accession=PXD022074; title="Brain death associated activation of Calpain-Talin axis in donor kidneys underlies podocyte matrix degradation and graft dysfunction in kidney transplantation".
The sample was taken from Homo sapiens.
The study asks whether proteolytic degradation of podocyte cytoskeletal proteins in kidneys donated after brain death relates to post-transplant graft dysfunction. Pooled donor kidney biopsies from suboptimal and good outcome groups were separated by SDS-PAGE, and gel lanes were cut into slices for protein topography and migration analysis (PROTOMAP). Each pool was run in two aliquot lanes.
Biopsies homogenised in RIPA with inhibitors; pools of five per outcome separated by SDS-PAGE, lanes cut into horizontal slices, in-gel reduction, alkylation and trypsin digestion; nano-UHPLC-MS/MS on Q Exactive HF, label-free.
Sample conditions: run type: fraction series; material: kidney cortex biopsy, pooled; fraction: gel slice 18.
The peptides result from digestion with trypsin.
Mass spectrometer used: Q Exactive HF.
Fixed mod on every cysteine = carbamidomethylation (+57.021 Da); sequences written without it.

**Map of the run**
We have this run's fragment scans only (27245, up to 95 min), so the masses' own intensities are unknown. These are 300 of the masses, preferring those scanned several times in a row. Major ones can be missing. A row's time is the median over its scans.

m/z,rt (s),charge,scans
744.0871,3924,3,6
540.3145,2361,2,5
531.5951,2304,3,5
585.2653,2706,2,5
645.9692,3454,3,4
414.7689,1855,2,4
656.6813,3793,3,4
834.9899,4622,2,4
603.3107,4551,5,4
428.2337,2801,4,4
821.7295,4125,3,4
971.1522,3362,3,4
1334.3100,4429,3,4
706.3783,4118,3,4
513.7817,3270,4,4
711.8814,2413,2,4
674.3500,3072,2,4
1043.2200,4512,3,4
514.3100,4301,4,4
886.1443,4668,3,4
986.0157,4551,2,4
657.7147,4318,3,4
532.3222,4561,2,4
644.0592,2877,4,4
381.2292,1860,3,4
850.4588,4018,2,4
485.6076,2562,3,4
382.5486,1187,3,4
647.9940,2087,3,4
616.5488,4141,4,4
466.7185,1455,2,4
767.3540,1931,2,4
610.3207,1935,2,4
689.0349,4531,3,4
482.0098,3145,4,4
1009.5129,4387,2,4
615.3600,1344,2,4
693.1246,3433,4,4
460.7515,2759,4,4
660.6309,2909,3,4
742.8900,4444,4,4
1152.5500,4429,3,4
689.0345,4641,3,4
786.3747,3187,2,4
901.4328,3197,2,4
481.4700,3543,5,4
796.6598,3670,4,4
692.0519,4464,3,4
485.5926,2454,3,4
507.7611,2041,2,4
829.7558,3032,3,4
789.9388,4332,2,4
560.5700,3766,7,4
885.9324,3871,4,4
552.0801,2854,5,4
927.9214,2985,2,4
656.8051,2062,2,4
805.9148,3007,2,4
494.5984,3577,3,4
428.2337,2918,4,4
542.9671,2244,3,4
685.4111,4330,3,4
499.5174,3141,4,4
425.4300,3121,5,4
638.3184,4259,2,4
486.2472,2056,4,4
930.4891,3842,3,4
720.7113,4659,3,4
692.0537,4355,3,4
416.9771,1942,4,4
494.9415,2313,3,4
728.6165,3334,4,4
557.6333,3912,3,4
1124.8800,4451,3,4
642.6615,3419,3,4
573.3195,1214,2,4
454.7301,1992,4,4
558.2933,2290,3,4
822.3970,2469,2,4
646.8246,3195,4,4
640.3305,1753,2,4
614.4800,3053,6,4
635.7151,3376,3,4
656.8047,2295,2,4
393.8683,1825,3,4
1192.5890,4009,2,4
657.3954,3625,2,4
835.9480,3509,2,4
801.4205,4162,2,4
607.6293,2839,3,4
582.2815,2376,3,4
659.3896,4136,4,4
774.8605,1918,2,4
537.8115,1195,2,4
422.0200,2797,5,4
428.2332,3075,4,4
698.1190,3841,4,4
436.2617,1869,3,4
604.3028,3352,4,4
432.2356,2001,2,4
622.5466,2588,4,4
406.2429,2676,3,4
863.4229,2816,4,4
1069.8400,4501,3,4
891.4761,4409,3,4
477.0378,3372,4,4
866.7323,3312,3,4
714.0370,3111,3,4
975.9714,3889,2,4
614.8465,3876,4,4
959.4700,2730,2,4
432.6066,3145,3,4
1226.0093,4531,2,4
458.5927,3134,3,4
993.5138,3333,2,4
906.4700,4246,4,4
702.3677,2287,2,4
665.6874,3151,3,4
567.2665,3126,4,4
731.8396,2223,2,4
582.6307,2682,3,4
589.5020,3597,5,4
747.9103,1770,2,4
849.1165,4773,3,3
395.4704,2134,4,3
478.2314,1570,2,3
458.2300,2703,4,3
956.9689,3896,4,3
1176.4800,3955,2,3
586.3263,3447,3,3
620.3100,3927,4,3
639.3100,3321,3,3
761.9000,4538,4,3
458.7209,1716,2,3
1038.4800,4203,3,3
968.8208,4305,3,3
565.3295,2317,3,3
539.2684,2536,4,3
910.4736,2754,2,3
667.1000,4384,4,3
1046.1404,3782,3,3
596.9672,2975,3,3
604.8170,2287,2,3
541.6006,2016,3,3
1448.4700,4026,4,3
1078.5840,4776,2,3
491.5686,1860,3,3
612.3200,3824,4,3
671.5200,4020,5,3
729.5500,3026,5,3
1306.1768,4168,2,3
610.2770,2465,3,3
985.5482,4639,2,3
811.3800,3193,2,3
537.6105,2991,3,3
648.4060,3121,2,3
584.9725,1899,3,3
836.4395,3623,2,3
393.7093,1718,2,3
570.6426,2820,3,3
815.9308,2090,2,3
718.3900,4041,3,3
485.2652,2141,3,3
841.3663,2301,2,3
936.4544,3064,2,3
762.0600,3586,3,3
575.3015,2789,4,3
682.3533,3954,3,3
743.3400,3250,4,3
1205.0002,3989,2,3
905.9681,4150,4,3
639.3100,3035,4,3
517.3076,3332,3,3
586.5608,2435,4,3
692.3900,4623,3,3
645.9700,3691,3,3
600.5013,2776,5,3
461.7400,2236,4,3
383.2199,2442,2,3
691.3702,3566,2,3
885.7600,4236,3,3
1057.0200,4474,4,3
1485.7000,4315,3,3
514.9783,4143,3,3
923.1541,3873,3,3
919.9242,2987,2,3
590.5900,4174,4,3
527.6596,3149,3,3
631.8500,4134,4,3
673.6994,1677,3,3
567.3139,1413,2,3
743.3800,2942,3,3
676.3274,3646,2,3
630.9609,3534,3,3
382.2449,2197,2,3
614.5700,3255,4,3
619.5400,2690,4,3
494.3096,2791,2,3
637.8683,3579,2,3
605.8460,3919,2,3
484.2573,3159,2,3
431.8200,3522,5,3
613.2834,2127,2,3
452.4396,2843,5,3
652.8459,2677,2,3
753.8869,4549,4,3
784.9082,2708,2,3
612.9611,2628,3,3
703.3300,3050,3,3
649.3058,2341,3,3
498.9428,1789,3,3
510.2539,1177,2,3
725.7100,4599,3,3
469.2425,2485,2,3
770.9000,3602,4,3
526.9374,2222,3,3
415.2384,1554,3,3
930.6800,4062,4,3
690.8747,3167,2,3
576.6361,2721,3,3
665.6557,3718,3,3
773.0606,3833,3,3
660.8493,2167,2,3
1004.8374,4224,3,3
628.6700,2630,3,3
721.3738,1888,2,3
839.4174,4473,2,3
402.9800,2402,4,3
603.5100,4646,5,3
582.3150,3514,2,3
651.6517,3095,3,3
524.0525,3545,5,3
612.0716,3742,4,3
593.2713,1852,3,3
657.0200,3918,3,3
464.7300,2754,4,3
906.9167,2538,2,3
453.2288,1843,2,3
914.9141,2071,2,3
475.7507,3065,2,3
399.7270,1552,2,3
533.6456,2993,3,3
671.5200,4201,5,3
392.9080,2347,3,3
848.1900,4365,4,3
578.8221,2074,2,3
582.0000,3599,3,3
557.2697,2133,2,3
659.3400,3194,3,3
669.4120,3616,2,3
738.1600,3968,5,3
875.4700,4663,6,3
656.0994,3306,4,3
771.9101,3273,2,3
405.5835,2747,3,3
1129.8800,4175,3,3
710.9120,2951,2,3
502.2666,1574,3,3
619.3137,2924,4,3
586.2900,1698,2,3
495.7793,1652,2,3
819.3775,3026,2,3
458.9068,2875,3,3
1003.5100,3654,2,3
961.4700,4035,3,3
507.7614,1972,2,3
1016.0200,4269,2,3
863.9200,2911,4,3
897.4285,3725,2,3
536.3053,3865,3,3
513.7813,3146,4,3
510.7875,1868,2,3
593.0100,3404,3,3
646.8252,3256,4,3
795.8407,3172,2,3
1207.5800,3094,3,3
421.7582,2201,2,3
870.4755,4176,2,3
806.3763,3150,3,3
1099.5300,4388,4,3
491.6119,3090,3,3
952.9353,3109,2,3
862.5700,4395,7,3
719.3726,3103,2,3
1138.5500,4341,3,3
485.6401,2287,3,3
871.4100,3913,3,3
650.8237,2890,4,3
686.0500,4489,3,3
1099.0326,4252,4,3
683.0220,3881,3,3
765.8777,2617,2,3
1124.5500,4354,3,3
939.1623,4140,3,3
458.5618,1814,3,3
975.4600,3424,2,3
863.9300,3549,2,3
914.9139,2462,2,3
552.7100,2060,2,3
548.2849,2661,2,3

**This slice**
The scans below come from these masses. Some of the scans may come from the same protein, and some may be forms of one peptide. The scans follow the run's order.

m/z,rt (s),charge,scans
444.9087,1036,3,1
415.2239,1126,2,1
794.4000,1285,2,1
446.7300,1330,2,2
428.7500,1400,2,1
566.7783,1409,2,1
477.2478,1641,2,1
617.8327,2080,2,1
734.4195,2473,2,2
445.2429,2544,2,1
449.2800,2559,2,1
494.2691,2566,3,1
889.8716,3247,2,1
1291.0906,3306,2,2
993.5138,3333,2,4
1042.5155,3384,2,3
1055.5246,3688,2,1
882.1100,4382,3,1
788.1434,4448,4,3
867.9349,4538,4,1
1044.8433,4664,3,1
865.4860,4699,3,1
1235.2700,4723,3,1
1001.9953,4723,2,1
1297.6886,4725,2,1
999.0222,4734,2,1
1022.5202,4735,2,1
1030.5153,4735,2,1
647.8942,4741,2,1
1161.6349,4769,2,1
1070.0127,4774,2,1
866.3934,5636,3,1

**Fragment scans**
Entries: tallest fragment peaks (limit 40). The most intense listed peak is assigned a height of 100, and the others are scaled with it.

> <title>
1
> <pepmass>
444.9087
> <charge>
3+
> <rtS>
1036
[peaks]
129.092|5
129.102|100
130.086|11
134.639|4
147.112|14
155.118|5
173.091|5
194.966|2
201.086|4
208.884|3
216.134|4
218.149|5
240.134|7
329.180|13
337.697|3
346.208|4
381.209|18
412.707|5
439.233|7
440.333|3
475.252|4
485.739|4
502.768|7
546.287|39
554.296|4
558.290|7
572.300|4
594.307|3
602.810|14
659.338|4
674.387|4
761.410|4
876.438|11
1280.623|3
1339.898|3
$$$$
Sequences that fit:
* KPKSSENKESAK [fairly confident]
From: Probable C-mannosyltransferase DPY19L4 (DPY19L4, Q7Z388)
Labelled peaks:
  129.102 y1-18
  130.086 y1-17
  147.112 y1
  218.149 y2
  329.180 b6^2
  439.233 prec-17^3
  558.290 b10^2
  602.810 y11^2
  659.338 y6-17

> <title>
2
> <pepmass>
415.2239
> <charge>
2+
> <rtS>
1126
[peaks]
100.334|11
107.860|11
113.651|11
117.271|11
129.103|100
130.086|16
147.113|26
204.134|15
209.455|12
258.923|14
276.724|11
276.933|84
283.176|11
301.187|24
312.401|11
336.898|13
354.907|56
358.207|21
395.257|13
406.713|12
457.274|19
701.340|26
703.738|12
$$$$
Sequences that fit:
* KEDVGPGK [confident]
From: Aldo-keto reductase family 1 member A1 (AKR1A1, P14550)
Labelled peaks:
  129.103 y1-18
  130.086 y1-17
  147.113 y1
  204.134 y2
  283.176 y3-18
  301.187 y3
  358.207 y4
  406.713 prec-17^2
  457.274 y5
  701.340 y7

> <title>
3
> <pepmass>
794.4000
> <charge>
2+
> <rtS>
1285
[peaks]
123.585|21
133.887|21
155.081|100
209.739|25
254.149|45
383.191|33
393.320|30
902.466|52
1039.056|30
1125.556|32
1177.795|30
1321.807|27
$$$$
Sequences that fit:
* [+26.0157]-AGVETTTPSKQSNNK [tentative]
From: Immunoglobulin lambda constant 2 (IGLC2, P0DOY2) (or a close relative), if the peptide is right
Labelled peaks:
  155.081 b2
  254.149 b3
  383.191 b4
  902.466 y8

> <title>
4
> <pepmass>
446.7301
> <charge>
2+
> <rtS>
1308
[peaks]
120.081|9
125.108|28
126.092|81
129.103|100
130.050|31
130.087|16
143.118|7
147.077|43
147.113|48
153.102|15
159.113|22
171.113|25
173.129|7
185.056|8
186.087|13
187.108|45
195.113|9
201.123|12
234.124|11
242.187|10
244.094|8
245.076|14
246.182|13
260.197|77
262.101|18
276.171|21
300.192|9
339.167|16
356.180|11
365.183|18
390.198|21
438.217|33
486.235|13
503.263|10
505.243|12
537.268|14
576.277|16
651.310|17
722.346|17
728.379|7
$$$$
Sequences that fit:
* [+42.0106]-KANFKDQ [fairly confident]
From: Enoyl-CoA hydratase, mitochondrial (ECHS1, P30084)
Labelled peaks:
  120.081 Imm-F
  130.050 y1-17
  143.118 a1
  147.077 y1
  171.113 b1
  244.094 y2-18
  245.076 y2-17
  262.101 y2
  339.167 b3-17
  365.183 b6-17^2
  390.198 y3
  438.217 prec-17^2
  486.235 b4-17
  503.263 b4
  505.243 NFKD internal
  537.268 y4
  651.310 y5
  722.346 y6
  728.379 b6-18

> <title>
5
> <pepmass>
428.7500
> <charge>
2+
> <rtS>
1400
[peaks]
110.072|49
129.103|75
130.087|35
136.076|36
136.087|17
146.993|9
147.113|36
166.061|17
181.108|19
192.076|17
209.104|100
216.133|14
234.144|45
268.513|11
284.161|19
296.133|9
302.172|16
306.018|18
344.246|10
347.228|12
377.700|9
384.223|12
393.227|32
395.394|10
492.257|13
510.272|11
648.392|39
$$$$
Sequences that fit:
* AHSTLLSK [confident]
From: Protein NipSnap homolog 1 (NIPSNAP1, Q9BPW8)
Labelled peaks:
  110.072 Imm-H
  129.103 y1-18
  130.087 y1-17
  147.113 y1
  181.108 a2
  209.104 b2
  216.133 y2-18
  234.144 y2
  284.161 STL-18 internal
  296.133 b3
  302.172 STL internal
  347.228 y3
  384.223 y7-18^2
  393.227 y7^2
  492.257 b5-18
  510.272 b5
  648.392 y6

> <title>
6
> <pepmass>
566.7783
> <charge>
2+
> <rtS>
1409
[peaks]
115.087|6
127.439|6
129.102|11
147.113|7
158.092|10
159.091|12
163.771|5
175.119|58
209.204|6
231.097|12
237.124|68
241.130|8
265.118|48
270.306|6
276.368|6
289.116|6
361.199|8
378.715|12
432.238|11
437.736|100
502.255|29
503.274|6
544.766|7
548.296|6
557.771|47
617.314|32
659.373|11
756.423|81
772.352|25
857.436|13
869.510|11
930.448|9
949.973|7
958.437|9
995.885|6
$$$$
Sequences that fit:
* EETRNAAWR [confident]
From: Protein NipSnap homolog 1 (NIPSNAP1, Q9BPW8)
Labelled peaks:
  158.092 y1-17
  159.091 Imm-W
  175.119 y1
  231.097 a2
  361.199 y2
  432.238 y3
  437.736 y7^2
  502.255 y8^2
  503.274 y4
  557.771 prec-18^2
  617.314 y5
  772.352 b7
  857.436 y7-17
  930.448 a8
  958.437 b8

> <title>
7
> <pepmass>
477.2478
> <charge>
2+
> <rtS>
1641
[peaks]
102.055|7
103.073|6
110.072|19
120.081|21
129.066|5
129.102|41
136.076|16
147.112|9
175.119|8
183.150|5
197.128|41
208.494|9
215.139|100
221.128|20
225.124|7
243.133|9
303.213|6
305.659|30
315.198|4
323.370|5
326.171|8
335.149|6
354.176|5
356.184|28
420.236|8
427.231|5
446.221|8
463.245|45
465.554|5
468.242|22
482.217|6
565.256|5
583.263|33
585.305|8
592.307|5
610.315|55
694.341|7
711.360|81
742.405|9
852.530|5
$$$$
Sequences that fit:
* ELTFCRK [confident]
From: Cytosolic Fe-S cluster assembly factor NUBP2 (NUBP2, Q9Y5Y2)
Labelled peaks:
  102.055 a1
  120.081 Imm-F
  129.102 y1-18
  147.112 y1
  215.139 a2
  225.124 b2-18
  243.133 b2
  303.213 y2
  305.659 y4^2
  326.171 b3-18
  356.184 y5^2
  446.221 y3-17
  463.245 y3
  468.242 prec-18^2
  565.256 TFCR internal
  610.315 y4
  711.360 y5

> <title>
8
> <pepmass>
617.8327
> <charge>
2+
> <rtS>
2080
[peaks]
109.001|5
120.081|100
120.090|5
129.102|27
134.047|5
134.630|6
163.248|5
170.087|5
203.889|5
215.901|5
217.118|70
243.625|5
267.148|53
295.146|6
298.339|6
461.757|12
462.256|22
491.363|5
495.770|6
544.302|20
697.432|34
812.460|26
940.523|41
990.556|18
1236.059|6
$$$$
Sequences that fit:
* FFQDKRPVPT [confident]
From: Transmembrane emp24 domain-containing protein 1 (TMED1, Q13445)
Labelled peaks:
  120.081 Imm-F
  217.118 y2
  267.148 a2
  295.146 b2
  461.757 y8-18^2
  462.256 y8-17^2
  544.302 y9^2
  697.432 y6
  812.460 y7
  940.523 y8

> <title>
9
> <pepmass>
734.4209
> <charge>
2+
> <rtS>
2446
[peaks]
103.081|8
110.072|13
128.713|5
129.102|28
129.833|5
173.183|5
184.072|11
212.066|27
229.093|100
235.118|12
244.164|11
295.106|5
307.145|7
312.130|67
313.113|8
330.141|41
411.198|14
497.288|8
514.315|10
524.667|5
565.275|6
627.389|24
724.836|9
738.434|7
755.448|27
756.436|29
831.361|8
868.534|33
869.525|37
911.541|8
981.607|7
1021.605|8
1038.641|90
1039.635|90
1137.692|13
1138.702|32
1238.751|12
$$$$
Sequences that fit:
* NNTVGLIQ[+0.9840]LNRPK [leaning]
* NNTVGLIQLNRPK with an M+1 precursor [doubtful]
From: Enoyl-CoA hydratase, mitochondrial (ECHS1, P30084)
Labelled peaks (first sequence):
  129.102 y1-18
  212.066 b2-17
  229.093 b2
  244.164 y2
  312.130 b3-18
  313.113 b3-17
  330.141 b3
  411.198 b4-18
  497.288 y4-17
  514.315 y4
  627.389 y5
  756.436 y6
  869.525 y7
  1039.635 y9
  1138.702 y10

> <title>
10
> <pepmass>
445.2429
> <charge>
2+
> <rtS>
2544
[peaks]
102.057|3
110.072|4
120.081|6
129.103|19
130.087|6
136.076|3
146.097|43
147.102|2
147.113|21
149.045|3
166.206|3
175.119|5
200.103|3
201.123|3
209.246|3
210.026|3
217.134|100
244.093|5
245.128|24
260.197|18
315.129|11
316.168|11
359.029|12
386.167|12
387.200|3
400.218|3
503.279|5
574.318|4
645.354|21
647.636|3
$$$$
Sequences that fit:
* [+26.0157]-AFAAGADIK [fairly confident]
From: Enoyl-CoA hydratase, mitochondrial (ECHS1, P30084)
Labelled peaks:
  120.081 Imm-F
  129.103 y1-18
  130.087 y1-17
  147.113 y1
  200.103 AAG internal
  217.134 a2
  244.093 GAD internal
  245.128 b2
  260.197 y2
  315.129 AGAD internal
  316.168 b3
  387.200 b4
  503.279 y5
  574.318 y6
  645.354 y7

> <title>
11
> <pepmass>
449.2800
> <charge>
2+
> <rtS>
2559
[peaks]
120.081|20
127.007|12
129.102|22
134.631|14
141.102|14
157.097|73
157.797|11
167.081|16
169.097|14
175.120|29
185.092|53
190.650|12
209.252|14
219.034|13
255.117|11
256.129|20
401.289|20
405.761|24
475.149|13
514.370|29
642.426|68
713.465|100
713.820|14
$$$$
Sequences that fit:
* SPAQILLR [confident]
From: Aldo-keto reductase family 1 member A1 (AKR1A1, P14550) (or a close relative)
Labelled peaks:
  141.102 PA-28 internal
  157.097 a2
  167.081 b2-18
  169.097 PA internal
  175.120 y1
  185.092 b2
  256.129 b3
  401.289 y3
  405.761 y7^2
  514.370 y4
  642.426 y5
  713.465 y6

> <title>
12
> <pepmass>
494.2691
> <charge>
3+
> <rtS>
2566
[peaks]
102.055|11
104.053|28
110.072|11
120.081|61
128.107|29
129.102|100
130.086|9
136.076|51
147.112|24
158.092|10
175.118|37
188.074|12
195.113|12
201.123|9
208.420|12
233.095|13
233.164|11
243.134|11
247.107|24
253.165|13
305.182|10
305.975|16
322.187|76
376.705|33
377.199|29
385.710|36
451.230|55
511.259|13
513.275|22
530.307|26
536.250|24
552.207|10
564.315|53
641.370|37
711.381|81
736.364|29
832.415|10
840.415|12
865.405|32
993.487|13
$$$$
Sequences that fit:
* LRENKEFLEFR [confident]
From: Protein NipSnap homolog 2 (NIPSNAP2, O75323)
Labelled peaks:
  102.055 Imm-E
  120.081 Imm-F
  158.092 y1-17
  175.118 y1
  243.134 LE internal
  253.165 b2-17
  322.187 y2
  376.705 b6-18^2
  377.199 b6-17^2
  385.710 b6^2
  451.230 y3
  513.275 b4
  564.315 y4
  641.370 b5
  711.381 y5
  840.415 y6

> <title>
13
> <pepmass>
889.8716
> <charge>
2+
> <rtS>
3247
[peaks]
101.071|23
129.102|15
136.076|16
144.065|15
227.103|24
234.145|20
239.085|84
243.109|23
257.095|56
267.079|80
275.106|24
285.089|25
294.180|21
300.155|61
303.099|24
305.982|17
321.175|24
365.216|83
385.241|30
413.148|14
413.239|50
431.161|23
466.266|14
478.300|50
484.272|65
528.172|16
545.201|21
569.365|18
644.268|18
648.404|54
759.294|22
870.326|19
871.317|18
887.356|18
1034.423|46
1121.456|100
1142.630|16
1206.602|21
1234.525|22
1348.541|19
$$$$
Sequences that fit:
* [+26.0157]-EM[+15.9949]QNLSFQDCYSSK [fairly confident]
From: Enoyl-CoA hydratase, mitochondrial (ECHS1, P30084)
Labelled peaks:
  101.071 Imm-Q
  129.102 y1-18
  136.076 Imm-Y
  234.145 y2
  275.106 a2
  285.089 b2-18
  303.099 b2
  321.175 y3
  413.148 b3-18
  431.161 b3
  528.172 b4-17
  545.201 b4
  644.268 y5
  759.294 y6
  870.326 y7-17
  887.356 y7
  1034.423 y8
  1121.456 y9
  1234.525 y10

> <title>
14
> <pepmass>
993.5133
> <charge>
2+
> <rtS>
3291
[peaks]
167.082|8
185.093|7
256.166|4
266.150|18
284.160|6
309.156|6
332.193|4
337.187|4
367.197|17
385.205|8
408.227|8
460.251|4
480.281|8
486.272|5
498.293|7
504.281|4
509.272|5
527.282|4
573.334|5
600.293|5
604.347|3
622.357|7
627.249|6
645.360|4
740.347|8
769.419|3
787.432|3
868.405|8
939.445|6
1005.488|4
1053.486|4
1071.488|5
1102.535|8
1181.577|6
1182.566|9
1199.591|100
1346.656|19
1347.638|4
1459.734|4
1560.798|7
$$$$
Sequences that fit:
* AAPSVTLFPPSSEELQANK [confident]
From: Immunoglobulin lambda constant 2 (IGLC2, P0DOY2) (or a close relative)
Labelled peaks:
  167.082 PS-18 internal
  185.093 PS internal
  266.150 PSV-18 internal
  284.160 PSV internal
  309.156 b4-18
  332.193 y3
  385.205 PSVT internal
  408.227 b5-18
  460.251 y4
  498.293 PSVTL internal
  509.272 b6-18
  527.282 b6
  573.334 y5
  600.293 y11^2
  622.357 b7-18
  645.360 PSVTLF internal
  769.419 b8-18
  787.432 b8
  1005.488 y9
  1102.535 y10
  1181.577 y11-18
  1182.566 y11-17
  1199.591 y11
  1346.656 y12
  1459.734 y13
  1560.798 y14

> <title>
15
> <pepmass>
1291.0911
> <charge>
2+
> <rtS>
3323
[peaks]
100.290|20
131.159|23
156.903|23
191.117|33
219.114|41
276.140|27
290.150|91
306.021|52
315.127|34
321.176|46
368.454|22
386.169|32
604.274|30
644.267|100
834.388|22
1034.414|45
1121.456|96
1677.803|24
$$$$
Compared with scan 13, the neutral mass is about 802.44 Da heavier. Recurring here: scan 13's y3, y5, y8 and y9.
Sequences that fit:
* AFAAGADIKEMQNLSFQDCYSSK [fairly confident]
From: Enoyl-CoA hydratase, mitochondrial (ECHS1, P30084)
Labelled peaks:
  191.117 a2
  219.114 b2
  290.150 b3
  315.127 AGAD internal
  321.176 y3
  604.274 b7
  644.267 y5
  1034.414 y8
  1121.456 y9
  1677.803 b16-17

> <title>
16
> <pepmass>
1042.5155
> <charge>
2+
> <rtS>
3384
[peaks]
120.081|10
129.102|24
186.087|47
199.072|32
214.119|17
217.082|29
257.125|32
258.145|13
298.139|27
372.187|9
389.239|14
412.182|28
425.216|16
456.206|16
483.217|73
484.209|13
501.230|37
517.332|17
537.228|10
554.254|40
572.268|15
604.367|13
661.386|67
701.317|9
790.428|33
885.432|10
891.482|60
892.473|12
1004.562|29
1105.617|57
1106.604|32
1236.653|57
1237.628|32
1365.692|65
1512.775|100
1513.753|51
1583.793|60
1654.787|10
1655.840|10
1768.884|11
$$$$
Sequences that fit:
* ESVNAAFEMTLTEGSKLEK [confident]
From: Enoyl-CoA hydratase, mitochondrial (ECHS1, P30084)
Labelled peaks:
  120.081 Imm-F
  129.102 y1-18
  186.087 NA internal
  199.072 b2-18
  214.119 VN internal
  217.082 b2
  257.125 NAA internal
  258.145 y2-18
  298.139 b3-18
  372.187 SVNA internal
  389.239 y3
  412.182 b4-18
  483.217 b5-18
  484.209 b5-17
  501.230 b5
  517.332 y4
  554.254 b6-18
  572.268 b6
  604.367 y5
  661.386 y6
  701.317 b7-18
  790.428 y7
  891.482 y8
  1004.562 y9
  1105.617 y10
  1236.653 y11
  1365.692 y12
  1512.775 y13
  1583.793 y14
  1768.884 y16

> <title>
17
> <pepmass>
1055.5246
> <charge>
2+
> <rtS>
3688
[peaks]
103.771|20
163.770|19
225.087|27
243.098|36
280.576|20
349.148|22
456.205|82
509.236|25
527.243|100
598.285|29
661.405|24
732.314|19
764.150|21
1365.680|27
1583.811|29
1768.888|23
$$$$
Sequences that fit:
* [+26.0157]-ESVNAAFEMTLTEGSKLEK [tentative]
From: Enoyl-CoA hydratase, mitochondrial (ECHS1, P30084), if the peptide is right
Labelled peaks:
  225.087 b2-18
  243.098 b2
  456.205 b4
  509.236 b5-18
  527.243 b5
  598.285 b6
  1365.680 y12
  1583.811 y14
  1768.888 y16

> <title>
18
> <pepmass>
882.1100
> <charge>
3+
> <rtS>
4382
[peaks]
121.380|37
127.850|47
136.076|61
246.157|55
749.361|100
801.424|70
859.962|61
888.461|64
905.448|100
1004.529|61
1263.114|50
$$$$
Sequences that fit:
* YFDGDLSKVPTMALTVGVGTVMDAR with an M+1 precursor [tentative]
From: Glucosamine-6-phosphate deaminase 2 (GNPDA2, Q8TDQ7), if the peptide is right
Labelled peaks:
  136.076 Imm-Y
  246.157 y2
  749.361 y7
  905.448 y9
  1004.529 y10

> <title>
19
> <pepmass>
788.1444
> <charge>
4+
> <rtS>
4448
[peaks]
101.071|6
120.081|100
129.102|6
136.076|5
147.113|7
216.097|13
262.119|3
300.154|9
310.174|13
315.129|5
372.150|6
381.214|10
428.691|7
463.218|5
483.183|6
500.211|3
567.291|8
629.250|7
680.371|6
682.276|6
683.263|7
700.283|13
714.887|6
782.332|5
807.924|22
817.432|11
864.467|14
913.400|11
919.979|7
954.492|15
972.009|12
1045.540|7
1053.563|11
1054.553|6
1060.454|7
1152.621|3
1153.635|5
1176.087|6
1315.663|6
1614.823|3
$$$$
Sequences that fit:
* QENQEAVGGFFSQIGELYVVHHLWAYK [confident]
From: Protein NipSnap homolog 1 (NIPSNAP1, Q9BPW8)
Labelled peaks:
  101.071 a1
  120.081 Imm-F
  129.102 y1-18
  136.076 Imm-Y
  147.113 y1
  216.097 SQ internal
  262.119 GGF internal
  300.154 EAV internal
  310.174 y2
  372.150 b3
  381.214 y3
  463.218 GELY internal
  483.183 b4-17
  500.211 b4
  567.291 y4
  629.250 b5
  680.371 y5
  682.276 b6-18
  683.263 b6-17
  700.283 b6
  714.887 y11^2
  782.332 b7-17
  807.924 y13^2
  817.432 y6
  864.467 y14^2
  913.400 b9
  919.979 y15-17^2
  954.492 y7
  972.009 y16^2
  1045.540 y17^2
  1053.563 y8
  1060.454 b10
  1152.621 y9
  1176.087 y20^2
  1614.823 y13

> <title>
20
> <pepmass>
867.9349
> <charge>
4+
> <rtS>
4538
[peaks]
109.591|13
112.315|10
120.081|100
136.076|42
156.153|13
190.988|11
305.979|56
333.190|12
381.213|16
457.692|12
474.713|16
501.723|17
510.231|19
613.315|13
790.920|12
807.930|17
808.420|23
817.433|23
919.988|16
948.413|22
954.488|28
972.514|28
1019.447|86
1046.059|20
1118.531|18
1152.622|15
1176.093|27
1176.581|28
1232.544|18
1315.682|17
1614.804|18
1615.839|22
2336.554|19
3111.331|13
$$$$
Relative to scan 19, the neutral mass is about 319.16 Da heavier. The peaks in common include scan 19's y3, y6, y7, y9, y13^2 and y20^2. Moved by the same mass: that scan's b5 to 948.413 (b7 here), b6 to 1019.447 (b8 here), b9 to 1232.544 (b11 here).
Sequences that fit:
* YRQENQEAVGGFFSQIGELYVVHHLWAYK [fairly confident]
From: Protein NipSnap homolog 1 (NIPSNAP1, Q9BPW8)
Labelled peaks:
  120.081 Imm-F
  136.076 Imm-Y
  381.213 y3
  474.713 b7^2
  501.723 b8-17^2
  510.231 b8^2
  807.930 y13^2
  817.433 y6
  919.988 y15-17^2
  948.413 b7
  954.488 y7
  1019.447 b8
  1118.531 b9
  1152.622 y9
  1176.093 y20^2
  1232.544 b11
  1315.682 y10

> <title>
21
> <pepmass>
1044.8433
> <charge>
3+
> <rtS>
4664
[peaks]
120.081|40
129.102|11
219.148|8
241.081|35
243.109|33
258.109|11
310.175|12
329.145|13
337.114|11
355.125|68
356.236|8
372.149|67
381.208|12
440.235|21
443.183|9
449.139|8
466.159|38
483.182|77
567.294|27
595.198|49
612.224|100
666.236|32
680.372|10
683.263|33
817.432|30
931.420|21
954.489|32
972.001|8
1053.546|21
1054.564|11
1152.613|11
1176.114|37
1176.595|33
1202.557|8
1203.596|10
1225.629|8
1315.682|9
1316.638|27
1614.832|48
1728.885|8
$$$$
Compared with scan 19, this peptide measures about 17.04 Da lighter. The peaks in common include scan 19's y4, y5, y6, y7, y8, y9, y13 and y16^2. Shifted by that mass: that scan's b4 to 483.182, b5 to 612.224.
Sequences that fit:
* [-17.0265]-QENQEAVGGFFSQIGELYVVHHLWAYK [confident]
From: Protein NipSnap homolog 1 (NIPSNAP1, Q9BPW8)
Labelled peaks:
  120.081 Imm-F
  129.102 y1-18
  241.081 b2
  243.109 NQ internal
  258.109 QE internal
  310.175 y2
  329.145 QEA internal
  337.114 b3-18
  355.125 b3
  372.149 ENQ internal
  381.208 y3
  466.159 b4-17
  483.182 b4
  567.294 y4
  595.198 b5-17
  612.224 b5
  666.236 b6-17
  680.372 y5
  683.263 b6
  817.432 y6
  954.489 y7
  972.001 y16^2
  1053.546 y8
  1152.613 y9
  1176.114 y20^2
  1225.629 y21^2
  1315.682 y10
  1614.832 y13

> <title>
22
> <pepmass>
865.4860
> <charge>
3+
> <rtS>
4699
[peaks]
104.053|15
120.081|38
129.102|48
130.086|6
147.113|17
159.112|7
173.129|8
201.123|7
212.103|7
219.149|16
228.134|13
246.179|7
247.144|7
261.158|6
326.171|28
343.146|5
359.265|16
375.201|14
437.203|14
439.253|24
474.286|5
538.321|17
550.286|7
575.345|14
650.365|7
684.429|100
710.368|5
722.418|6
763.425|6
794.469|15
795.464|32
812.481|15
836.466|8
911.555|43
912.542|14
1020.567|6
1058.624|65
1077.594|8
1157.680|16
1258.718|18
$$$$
Sequences that fit:
* SVKFLFGGLAGMGATVFVQPLDLVK [confident]
From: Mitochondrial 2-oxoglutarate/malate carrier protein (SLC25A11, Q02978)
Labelled peaks:
  104.053 Imm-M
  120.081 Imm-F
  129.102 y1-18
  130.086 y1-17
  147.113 y1
  159.112 a2
  173.129 TV-28 internal
  201.123 TV internal
  219.149 VF-28 internal
  228.134 VQ internal
  246.179 y2
  247.144 VF internal
  261.158 FL internal
  326.171 PLD internal
  359.265 y3
  375.201 FVQ internal
  439.253 PLDL internal
  474.286 y4
  538.321 PLDLV internal
  575.345 b5
  684.429 y6
  710.368 b15-18^2
  722.418 b6
  794.469 y7-18
  795.464 y7-17
  812.481 y7
  836.466 b8
  911.555 y8
  1020.567 b10
  1058.624 y9
  1077.594 b11
  1157.680 y10
  1258.718 y11

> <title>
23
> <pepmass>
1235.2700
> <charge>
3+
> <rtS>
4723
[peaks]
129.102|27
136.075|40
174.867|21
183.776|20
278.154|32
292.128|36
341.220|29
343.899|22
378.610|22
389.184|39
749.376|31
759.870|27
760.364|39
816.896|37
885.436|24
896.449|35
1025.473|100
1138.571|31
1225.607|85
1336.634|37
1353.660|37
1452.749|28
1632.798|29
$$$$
Sequences that fit:
* YQEQLLDRTEN[+0.9840]QISSLEAMVQSIEFTQIEMK with an M+1 precursor [tentative]
* YQEQ[+0.9840]LLDRTENQISSLEAMVQSIEFTQIEMK with an M+1 precursor [doubtful]
* YQEQLLDRTENQ[+0.9840]ISSLEAMVQSIEFTQIEMK with an M+1 precursor [doubtful]
From: Charged multivesicular body protein 6 (CHMP6, Q96FZ7)
Labelled peaks (first sequence):
  129.102 y1-18
  136.075 Imm-Y
  278.154 y2
  292.128 b2
  389.184 y3-18
  749.376 y6
  760.364 b12^2
  816.896 b13^2
  896.449 y7
  1138.571 y9
  1225.607 y10
  1336.634 y11-17
  1353.660 y11
  1452.749 y12
  1632.798 b13

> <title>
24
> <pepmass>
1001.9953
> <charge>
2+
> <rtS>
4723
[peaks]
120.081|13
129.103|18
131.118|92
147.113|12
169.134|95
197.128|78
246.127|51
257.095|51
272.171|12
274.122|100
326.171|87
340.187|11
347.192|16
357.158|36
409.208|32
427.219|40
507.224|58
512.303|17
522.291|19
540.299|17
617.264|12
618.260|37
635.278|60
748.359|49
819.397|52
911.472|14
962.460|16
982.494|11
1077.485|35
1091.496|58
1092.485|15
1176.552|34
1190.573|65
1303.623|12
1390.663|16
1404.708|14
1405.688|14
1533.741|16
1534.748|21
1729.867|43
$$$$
Sequences that fit:
* ICPVETLVEE[+14.0157]AIQCAEK [fairly confident]
From: Enoyl-CoA hydratase, mitochondrial (ECHS1, P30084)
Labelled peaks:
  129.103 y1-18
  147.113 y1
  169.134 PV-28 internal
  197.128 PV internal
  246.127 a2
  274.122 b2
  326.171 PVE internal
  347.192 y3
  357.158 CPV internal
  427.219 PVET internal
  507.224 y4
  540.299 PVETL internal
  617.264 y5-18
  618.260 y5-17
  635.278 y5
  748.359 y6
  819.397 y7
  962.460 y8
  1091.496 y9
  1190.573 y10
  1404.708 y12
  1533.741 y13
  1534.748 y13+i
  1729.867 y15

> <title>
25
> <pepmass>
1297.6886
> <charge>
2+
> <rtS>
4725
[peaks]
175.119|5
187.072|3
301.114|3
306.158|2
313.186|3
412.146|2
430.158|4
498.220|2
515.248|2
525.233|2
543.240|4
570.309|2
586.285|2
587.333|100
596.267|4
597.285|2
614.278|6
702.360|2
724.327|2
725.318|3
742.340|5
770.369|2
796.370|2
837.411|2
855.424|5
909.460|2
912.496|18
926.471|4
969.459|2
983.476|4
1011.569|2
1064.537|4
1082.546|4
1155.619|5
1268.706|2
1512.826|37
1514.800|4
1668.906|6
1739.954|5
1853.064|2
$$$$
Sequences that fit:
* GGGEELAQLAGVPFLGSVPLDPALMR [confident]
From: Cytosolic Fe-S cluster assembly factor NUBP2 (NUBP2, Q9Y5Y2)
Labelled peaks:
  175.119 y1
  187.072 GE internal
  301.114 b4
  306.158 y2
  313.186 LAQ internal
  412.146 b5-18
  430.158 b5
  515.248 a6
  525.233 b6-18
  543.240 b6
  570.309 y5-17
  586.285 a7
  587.333 y5
  596.267 b7-18
  614.278 b7
  702.360 y6
  724.327 b8-18
  725.318 b8-17
  742.340 b8
  837.411 b9-18
  855.424 b9
  912.496 y8
  983.476 b11
  1011.569 y9
  1064.537 b12-18
  1082.546 b12
  1155.619 y11
  1268.706 y12
  1512.826 y14
  1668.906 y16
  1739.954 y17

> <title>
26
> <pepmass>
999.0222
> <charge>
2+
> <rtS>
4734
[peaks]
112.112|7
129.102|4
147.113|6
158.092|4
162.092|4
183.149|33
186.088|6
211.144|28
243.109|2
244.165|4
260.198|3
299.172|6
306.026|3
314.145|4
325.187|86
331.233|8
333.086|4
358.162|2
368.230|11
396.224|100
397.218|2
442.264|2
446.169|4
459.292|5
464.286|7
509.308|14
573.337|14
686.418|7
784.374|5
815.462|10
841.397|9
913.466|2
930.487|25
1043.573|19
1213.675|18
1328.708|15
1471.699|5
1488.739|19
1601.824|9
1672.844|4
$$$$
Sequences that fit:
* [+26.0157]-ALNALCDGLIDELNQALK [fairly confident]
From: Enoyl-CoA hydratase, mitochondrial (ECHS1, P30084)
Labelled peaks:
  129.102 y1-18
  147.113 y1
  158.092 NA-28 internal
  183.149 a2
  186.088 NA internal
  211.144 b2
  243.109 NQ internal
  260.198 y2
  299.172 LNA internal
  314.145 NQA internal
  325.187 b3
  331.233 y3
  333.086 CDG internal
  358.162 IDE internal
  368.230 a4
  396.224 b4
  442.264 y4-17
  446.169 LCDG internal
  459.292 y4
  509.308 b5
  573.337 y5
  686.418 y6
  784.374 b7
  815.462 y7
  841.397 b8
  913.466 y8-17
  930.487 y8
  1043.573 y9
  1213.675 y11
  1328.708 y12
  1471.699 y13-17
  1488.739 y13
  1601.824 y14
  1672.844 y15

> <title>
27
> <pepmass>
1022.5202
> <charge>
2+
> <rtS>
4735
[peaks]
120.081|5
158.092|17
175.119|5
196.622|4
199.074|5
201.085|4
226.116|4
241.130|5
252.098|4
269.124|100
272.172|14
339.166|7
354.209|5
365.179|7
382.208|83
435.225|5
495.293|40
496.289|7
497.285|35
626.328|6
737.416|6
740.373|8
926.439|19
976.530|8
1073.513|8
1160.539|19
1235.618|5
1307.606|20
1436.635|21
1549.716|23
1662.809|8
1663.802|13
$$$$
Sequences that fit:
* [+26.0157]-NQLLLEFSFWNEPQPR [fairly confident]
From: Protein NipSnap homolog 1 (NIPSNAP1, Q9BPW8)
Labelled peaks:
  120.081 Imm-F
  158.092 y1-17
  175.119 y1
  226.116 PQ internal
  241.130 a2
  252.098 b2-17
  269.124 b2
  272.172 y2
  354.209 a3
  365.179 b3-17
  382.208 b3
  495.293 b4
  497.285 y4
  626.328 y5
  737.416 b6
  740.373 y6
  926.439 y7
  1073.513 y8
  1160.539 y9
  1307.606 y10
  1436.635 y11
  1549.716 y12
  1662.809 y13
  1663.802 y13+i

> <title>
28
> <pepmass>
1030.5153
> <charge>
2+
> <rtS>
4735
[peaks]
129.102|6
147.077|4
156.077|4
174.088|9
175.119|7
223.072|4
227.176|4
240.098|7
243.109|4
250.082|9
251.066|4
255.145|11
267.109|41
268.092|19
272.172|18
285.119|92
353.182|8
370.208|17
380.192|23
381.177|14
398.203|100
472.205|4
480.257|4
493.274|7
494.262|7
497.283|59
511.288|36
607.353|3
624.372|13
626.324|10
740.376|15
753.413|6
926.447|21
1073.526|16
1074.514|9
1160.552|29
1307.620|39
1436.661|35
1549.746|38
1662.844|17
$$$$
Compared with scan 27, this peptide measures about 15.99 Da heavier. Recurring here: that scan's y6, y7, y8, y9, y10, y11, y12 and y13. Moved by the same mass: that scan's b2 to 285.119, b3 to 398.203, b4 to 511.288, b6 to 753.413.
Sequences that fit:
* [+42.0106]-NQLLLEFSFWNEPQPR [tentative]
From: Protein NipSnap homolog 1 (NIPSNAP1, Q9BPW8), if the peptide is right
Labelled peaks:
  175.119 y1
  227.176 LL internal
  255.145 y2-17
  267.109 b2-18
  268.092 b2-17
  272.172 y2
  285.119 b2
  370.208 a3
  380.192 b3-18
  381.177 b3-17
  398.203 b3
  480.257 y4-17
  493.274 b4-18
  494.262 b4-17
  497.283 y4
  511.288 b4
  624.372 b5
  626.324 y5
  740.376 y6
  753.413 b6
  926.447 y7
  1073.526 y8
  1160.552 y9
  1307.620 y10
  1436.661 y11
  1549.746 y12
  1662.844 y13

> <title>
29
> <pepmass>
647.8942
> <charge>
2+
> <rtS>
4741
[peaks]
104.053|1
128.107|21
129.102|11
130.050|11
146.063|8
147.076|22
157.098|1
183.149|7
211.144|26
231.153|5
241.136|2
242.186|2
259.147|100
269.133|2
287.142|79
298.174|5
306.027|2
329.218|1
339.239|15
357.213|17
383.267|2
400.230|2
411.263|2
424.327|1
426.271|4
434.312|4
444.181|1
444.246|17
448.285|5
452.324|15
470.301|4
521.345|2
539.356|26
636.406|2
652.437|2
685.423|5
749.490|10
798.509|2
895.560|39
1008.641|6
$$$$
Sequences that fit:
* [+26.0157]-IM[+15.9949]IPLKISPLQ [fairly confident]
From: Protein NipSnap homolog 1 (NIPSNAP1, Q9BPW8)
Labelled peaks:
  104.053 Imm-M
  130.050 y1-17
  147.076 y1
  183.149 IP-28 internal
  211.144 IP internal
  242.186 LK internal
  259.147 a2
  269.133 b2-18
  287.142 b2
  298.174 ISP internal
  329.218 KIS internal
  339.239 PLK internal
  357.213 y3
  400.230 b3
  411.263 ISPL internal
  426.271 b7^2
  444.246 y4
  448.285 y8^2
  452.324 IPLK internal
  539.356 PLKIS internal
  636.406 PLKISP internal
  685.423 y6
  798.509 y7
  895.560 y8
  1008.641 y9

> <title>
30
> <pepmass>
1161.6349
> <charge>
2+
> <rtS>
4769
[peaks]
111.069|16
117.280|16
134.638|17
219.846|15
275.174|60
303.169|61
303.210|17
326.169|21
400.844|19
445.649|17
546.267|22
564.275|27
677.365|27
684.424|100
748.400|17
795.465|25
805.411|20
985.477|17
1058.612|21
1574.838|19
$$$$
Sequences that fit:
* [+42.0106]-FLFGGLAGMGATVFVQPLDLVK [tentative]
From: Mitochondrial 2-oxoglutarate/malate carrier protein (SLC25A11, Q02978), if the peptide is right
Labelled peaks:
  275.174 a2
  303.169 b2
  326.169 PLD internal
  546.267 b5-18
  564.275 b5
  677.365 b6
  684.424 y6
  748.400 b7
  795.465 y7-17
  805.411 b8
  1058.612 y9
  1574.838 y15

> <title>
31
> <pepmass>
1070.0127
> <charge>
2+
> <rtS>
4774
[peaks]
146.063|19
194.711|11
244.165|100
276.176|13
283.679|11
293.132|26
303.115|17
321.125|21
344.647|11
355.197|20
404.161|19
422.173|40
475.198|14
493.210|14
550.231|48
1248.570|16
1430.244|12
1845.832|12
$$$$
Sequences that fit:
* [+42.0106]-MFTAGIDLMDMASDILQPK [tentative]
From: Delta(3,5)-Delta(2,4)-dienoyl-CoA isomerase, mitochondrial (ECH1, Q13011), if the peptide is right
Labelled peaks:
  146.063 a1
  244.165 y2
  293.132 a2
  303.115 b2-18
  321.125 b2
  355.197 y3-17
  404.161 b3-18
  422.173 b3
  475.198 b4-18
  493.210 b4
  550.231 b5

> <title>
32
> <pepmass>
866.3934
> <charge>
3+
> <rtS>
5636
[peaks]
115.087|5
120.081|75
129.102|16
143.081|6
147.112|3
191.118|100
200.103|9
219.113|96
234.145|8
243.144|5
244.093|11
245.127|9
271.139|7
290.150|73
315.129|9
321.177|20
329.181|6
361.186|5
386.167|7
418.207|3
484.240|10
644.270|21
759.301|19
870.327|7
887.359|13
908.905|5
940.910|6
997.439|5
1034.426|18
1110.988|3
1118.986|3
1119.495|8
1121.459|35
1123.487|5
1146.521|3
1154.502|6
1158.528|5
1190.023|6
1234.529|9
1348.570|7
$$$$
Against scan 15, this peptide measures about 15.99 Da heavier. The peaks in common include scan 15's b2, b3, y3, y5, y8 and y9.
Sequences that fit:
* AFAAGADIKEM[+15.9949]QNLSFQDCYSSK [confident]
From: Enoyl-CoA hydratase, mitochondrial (ECHS1, P30084)
Labelled peaks:
  115.087 AA-28 internal
  120.081 Imm-F
  129.102 y1-18
  143.081 AA internal
  147.112 y1
  191.118 a2
  200.103 AAG internal
  219.113 b2
  234.145 y2
  244.093 QD internal
  271.139 AAGA internal
  290.150 b3
  315.129 AGAD internal
  321.177 y3
  361.186 b4
  418.207 b5
  484.240 y4
  644.270 y5
  759.301 y6
  870.327 y7-17
  887.359 y7
  908.905 y15-64^2
  940.910 y15^2
  997.439 y16^2
  1034.426 y8
  1118.986 y19^2
  1119.495 y19^2+i
  1121.459 y9
  1154.502 y20^2
  1190.023 y21^2
  1234.529 y10
  1348.570 y11

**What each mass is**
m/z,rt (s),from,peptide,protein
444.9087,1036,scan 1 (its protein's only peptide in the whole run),KPKSSENKESAK,DPY19L4 (rests on one peptide)
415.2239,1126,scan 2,KEDVGPGK,AKR1A1
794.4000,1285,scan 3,[+26.0157]-AGVETTTPSKQSNNK (only a guess),"IGLC2 (or a close relative), if the peptide is right"
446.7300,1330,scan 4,[+42.0106]-KANFKDQ,ECHS1
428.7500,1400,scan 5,AHSTLLSK,NIPSNAP1
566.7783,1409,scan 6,EETRNAAWR,NIPSNAP1
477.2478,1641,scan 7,ELTFCRK,NUBP2
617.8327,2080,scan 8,FFQDKRPVPT,TMED1
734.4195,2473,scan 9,NNTVGLIQ[+0.9840]LNRPK (uncertain),ECHS1
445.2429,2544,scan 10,[+26.0157]-AFAAGADIK,ECHS1
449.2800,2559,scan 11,SPAQILLR,AKR1A1 (or a close relative)
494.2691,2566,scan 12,LRENKEFLEFR,NIPSNAP2
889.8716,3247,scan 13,[+26.0157]-EM[+15.9949]QNLSFQDCYSSK,ECHS1
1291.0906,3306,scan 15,AFAAGADIKEMQNLSFQDCYSSK,ECHS1
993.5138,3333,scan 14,AAPSVTLFPPSSEELQANK,IGLC2 (or a close relative)
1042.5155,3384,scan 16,ESVNAAFEMTLTEGSKLEK,ECHS1
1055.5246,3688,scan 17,[+26.0157]-ESVNAAFEMTLTEGSKLEK (only a guess),"ECHS1, if the peptide is right"
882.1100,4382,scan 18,YFDGDLSKVPTMALTVGVGTVMDAR with an M+1 precursor (uncertain),"GNPDA2, if the peptide is right"
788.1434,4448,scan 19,QENQEAVGGFFSQIGELYVVHHLWAYK,NIPSNAP1
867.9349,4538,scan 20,YRQENQEAVGGFFSQIGELYVVHHLWAYK,NIPSNAP1
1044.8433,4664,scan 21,[-17.0265]-QENQEAVGGFFSQIGELYVVHHLWAYK,NIPSNAP1
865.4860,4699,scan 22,SVKFLFGGLAGMGATVFVQPLDLVK,SLC25A11
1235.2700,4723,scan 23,YQEQLLDRTEN[+0.9840]QISSLEAMVQSIEFTQIEMK with an M+1 precursor (uncertain),CHMP6
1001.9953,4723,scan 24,ICPVETLVEE[+14.0157]AIQCAEK,ECHS1
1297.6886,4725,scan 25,GGGEELAQLAGVPFLGSVPLDPALMR,NUBP2
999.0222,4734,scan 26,[+26.0157]-ALNALCDGLIDELNQALK,ECHS1
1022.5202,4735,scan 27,[+26.0157]-NQLLLEFSFWNEPQPR,NIPSNAP1
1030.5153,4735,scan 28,[+42.0106]-NQLLLEFSFWNEPQPR (uncertain),"NIPSNAP1, if the peptide is right"
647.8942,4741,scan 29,[+26.0157]-IM[+15.9949]IPLKISPLQ,NIPSNAP1
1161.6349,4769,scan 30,[+42.0106]-FLFGGLAGMGATVFVQPLDLVK (only a guess),"SLC25A11, if the peptide is right"
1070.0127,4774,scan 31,[+42.0106]-MFTAGIDLMDMASDILQPK (only a guess),"ECH1, if the peptide is right"
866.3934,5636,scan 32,AFAAGADIKEM[+15.9949]QNLSFQDCYSSK,ECHS1

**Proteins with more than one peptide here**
- Scans 2 and 11: 2 peptides of Aldo-keto reductase family 1 member A1 (AKR1A1, P14550). These scans cover residues 61-68 and 244-251 of its 325 residues. 1 of the peptides could also come from a close relative.
- Scans 4, 9, 10, 13, 15, 16, 24, 26 and 32: 8 peptides of Enoyl-CoA hydratase, mitochondrial (ECHS1, P30084). These scans cover residues 44-74, 93-115, 212-228, 242-260 and 284-290 of its 290 residues. Scan 17 may belong here too.
- Scans 5, 6, 19, 20, 21, 27 and 29: 6 peptides of Protein NipSnap homolog 1 (NIPSNAP1, Q9BPW8). These scans cover residues 58-65, 164-179, 210-238, 244-252 and 274-284 of its 284 residues. Scan 28 may belong here too.
- Scans 7 and 25: 2 peptides of Cytosolic Fe-S cluster assembly factor NUBP2 (NUBP2, Q9Y5Y2). These scans cover residues 173-179 and 209-234 of its 271 residues.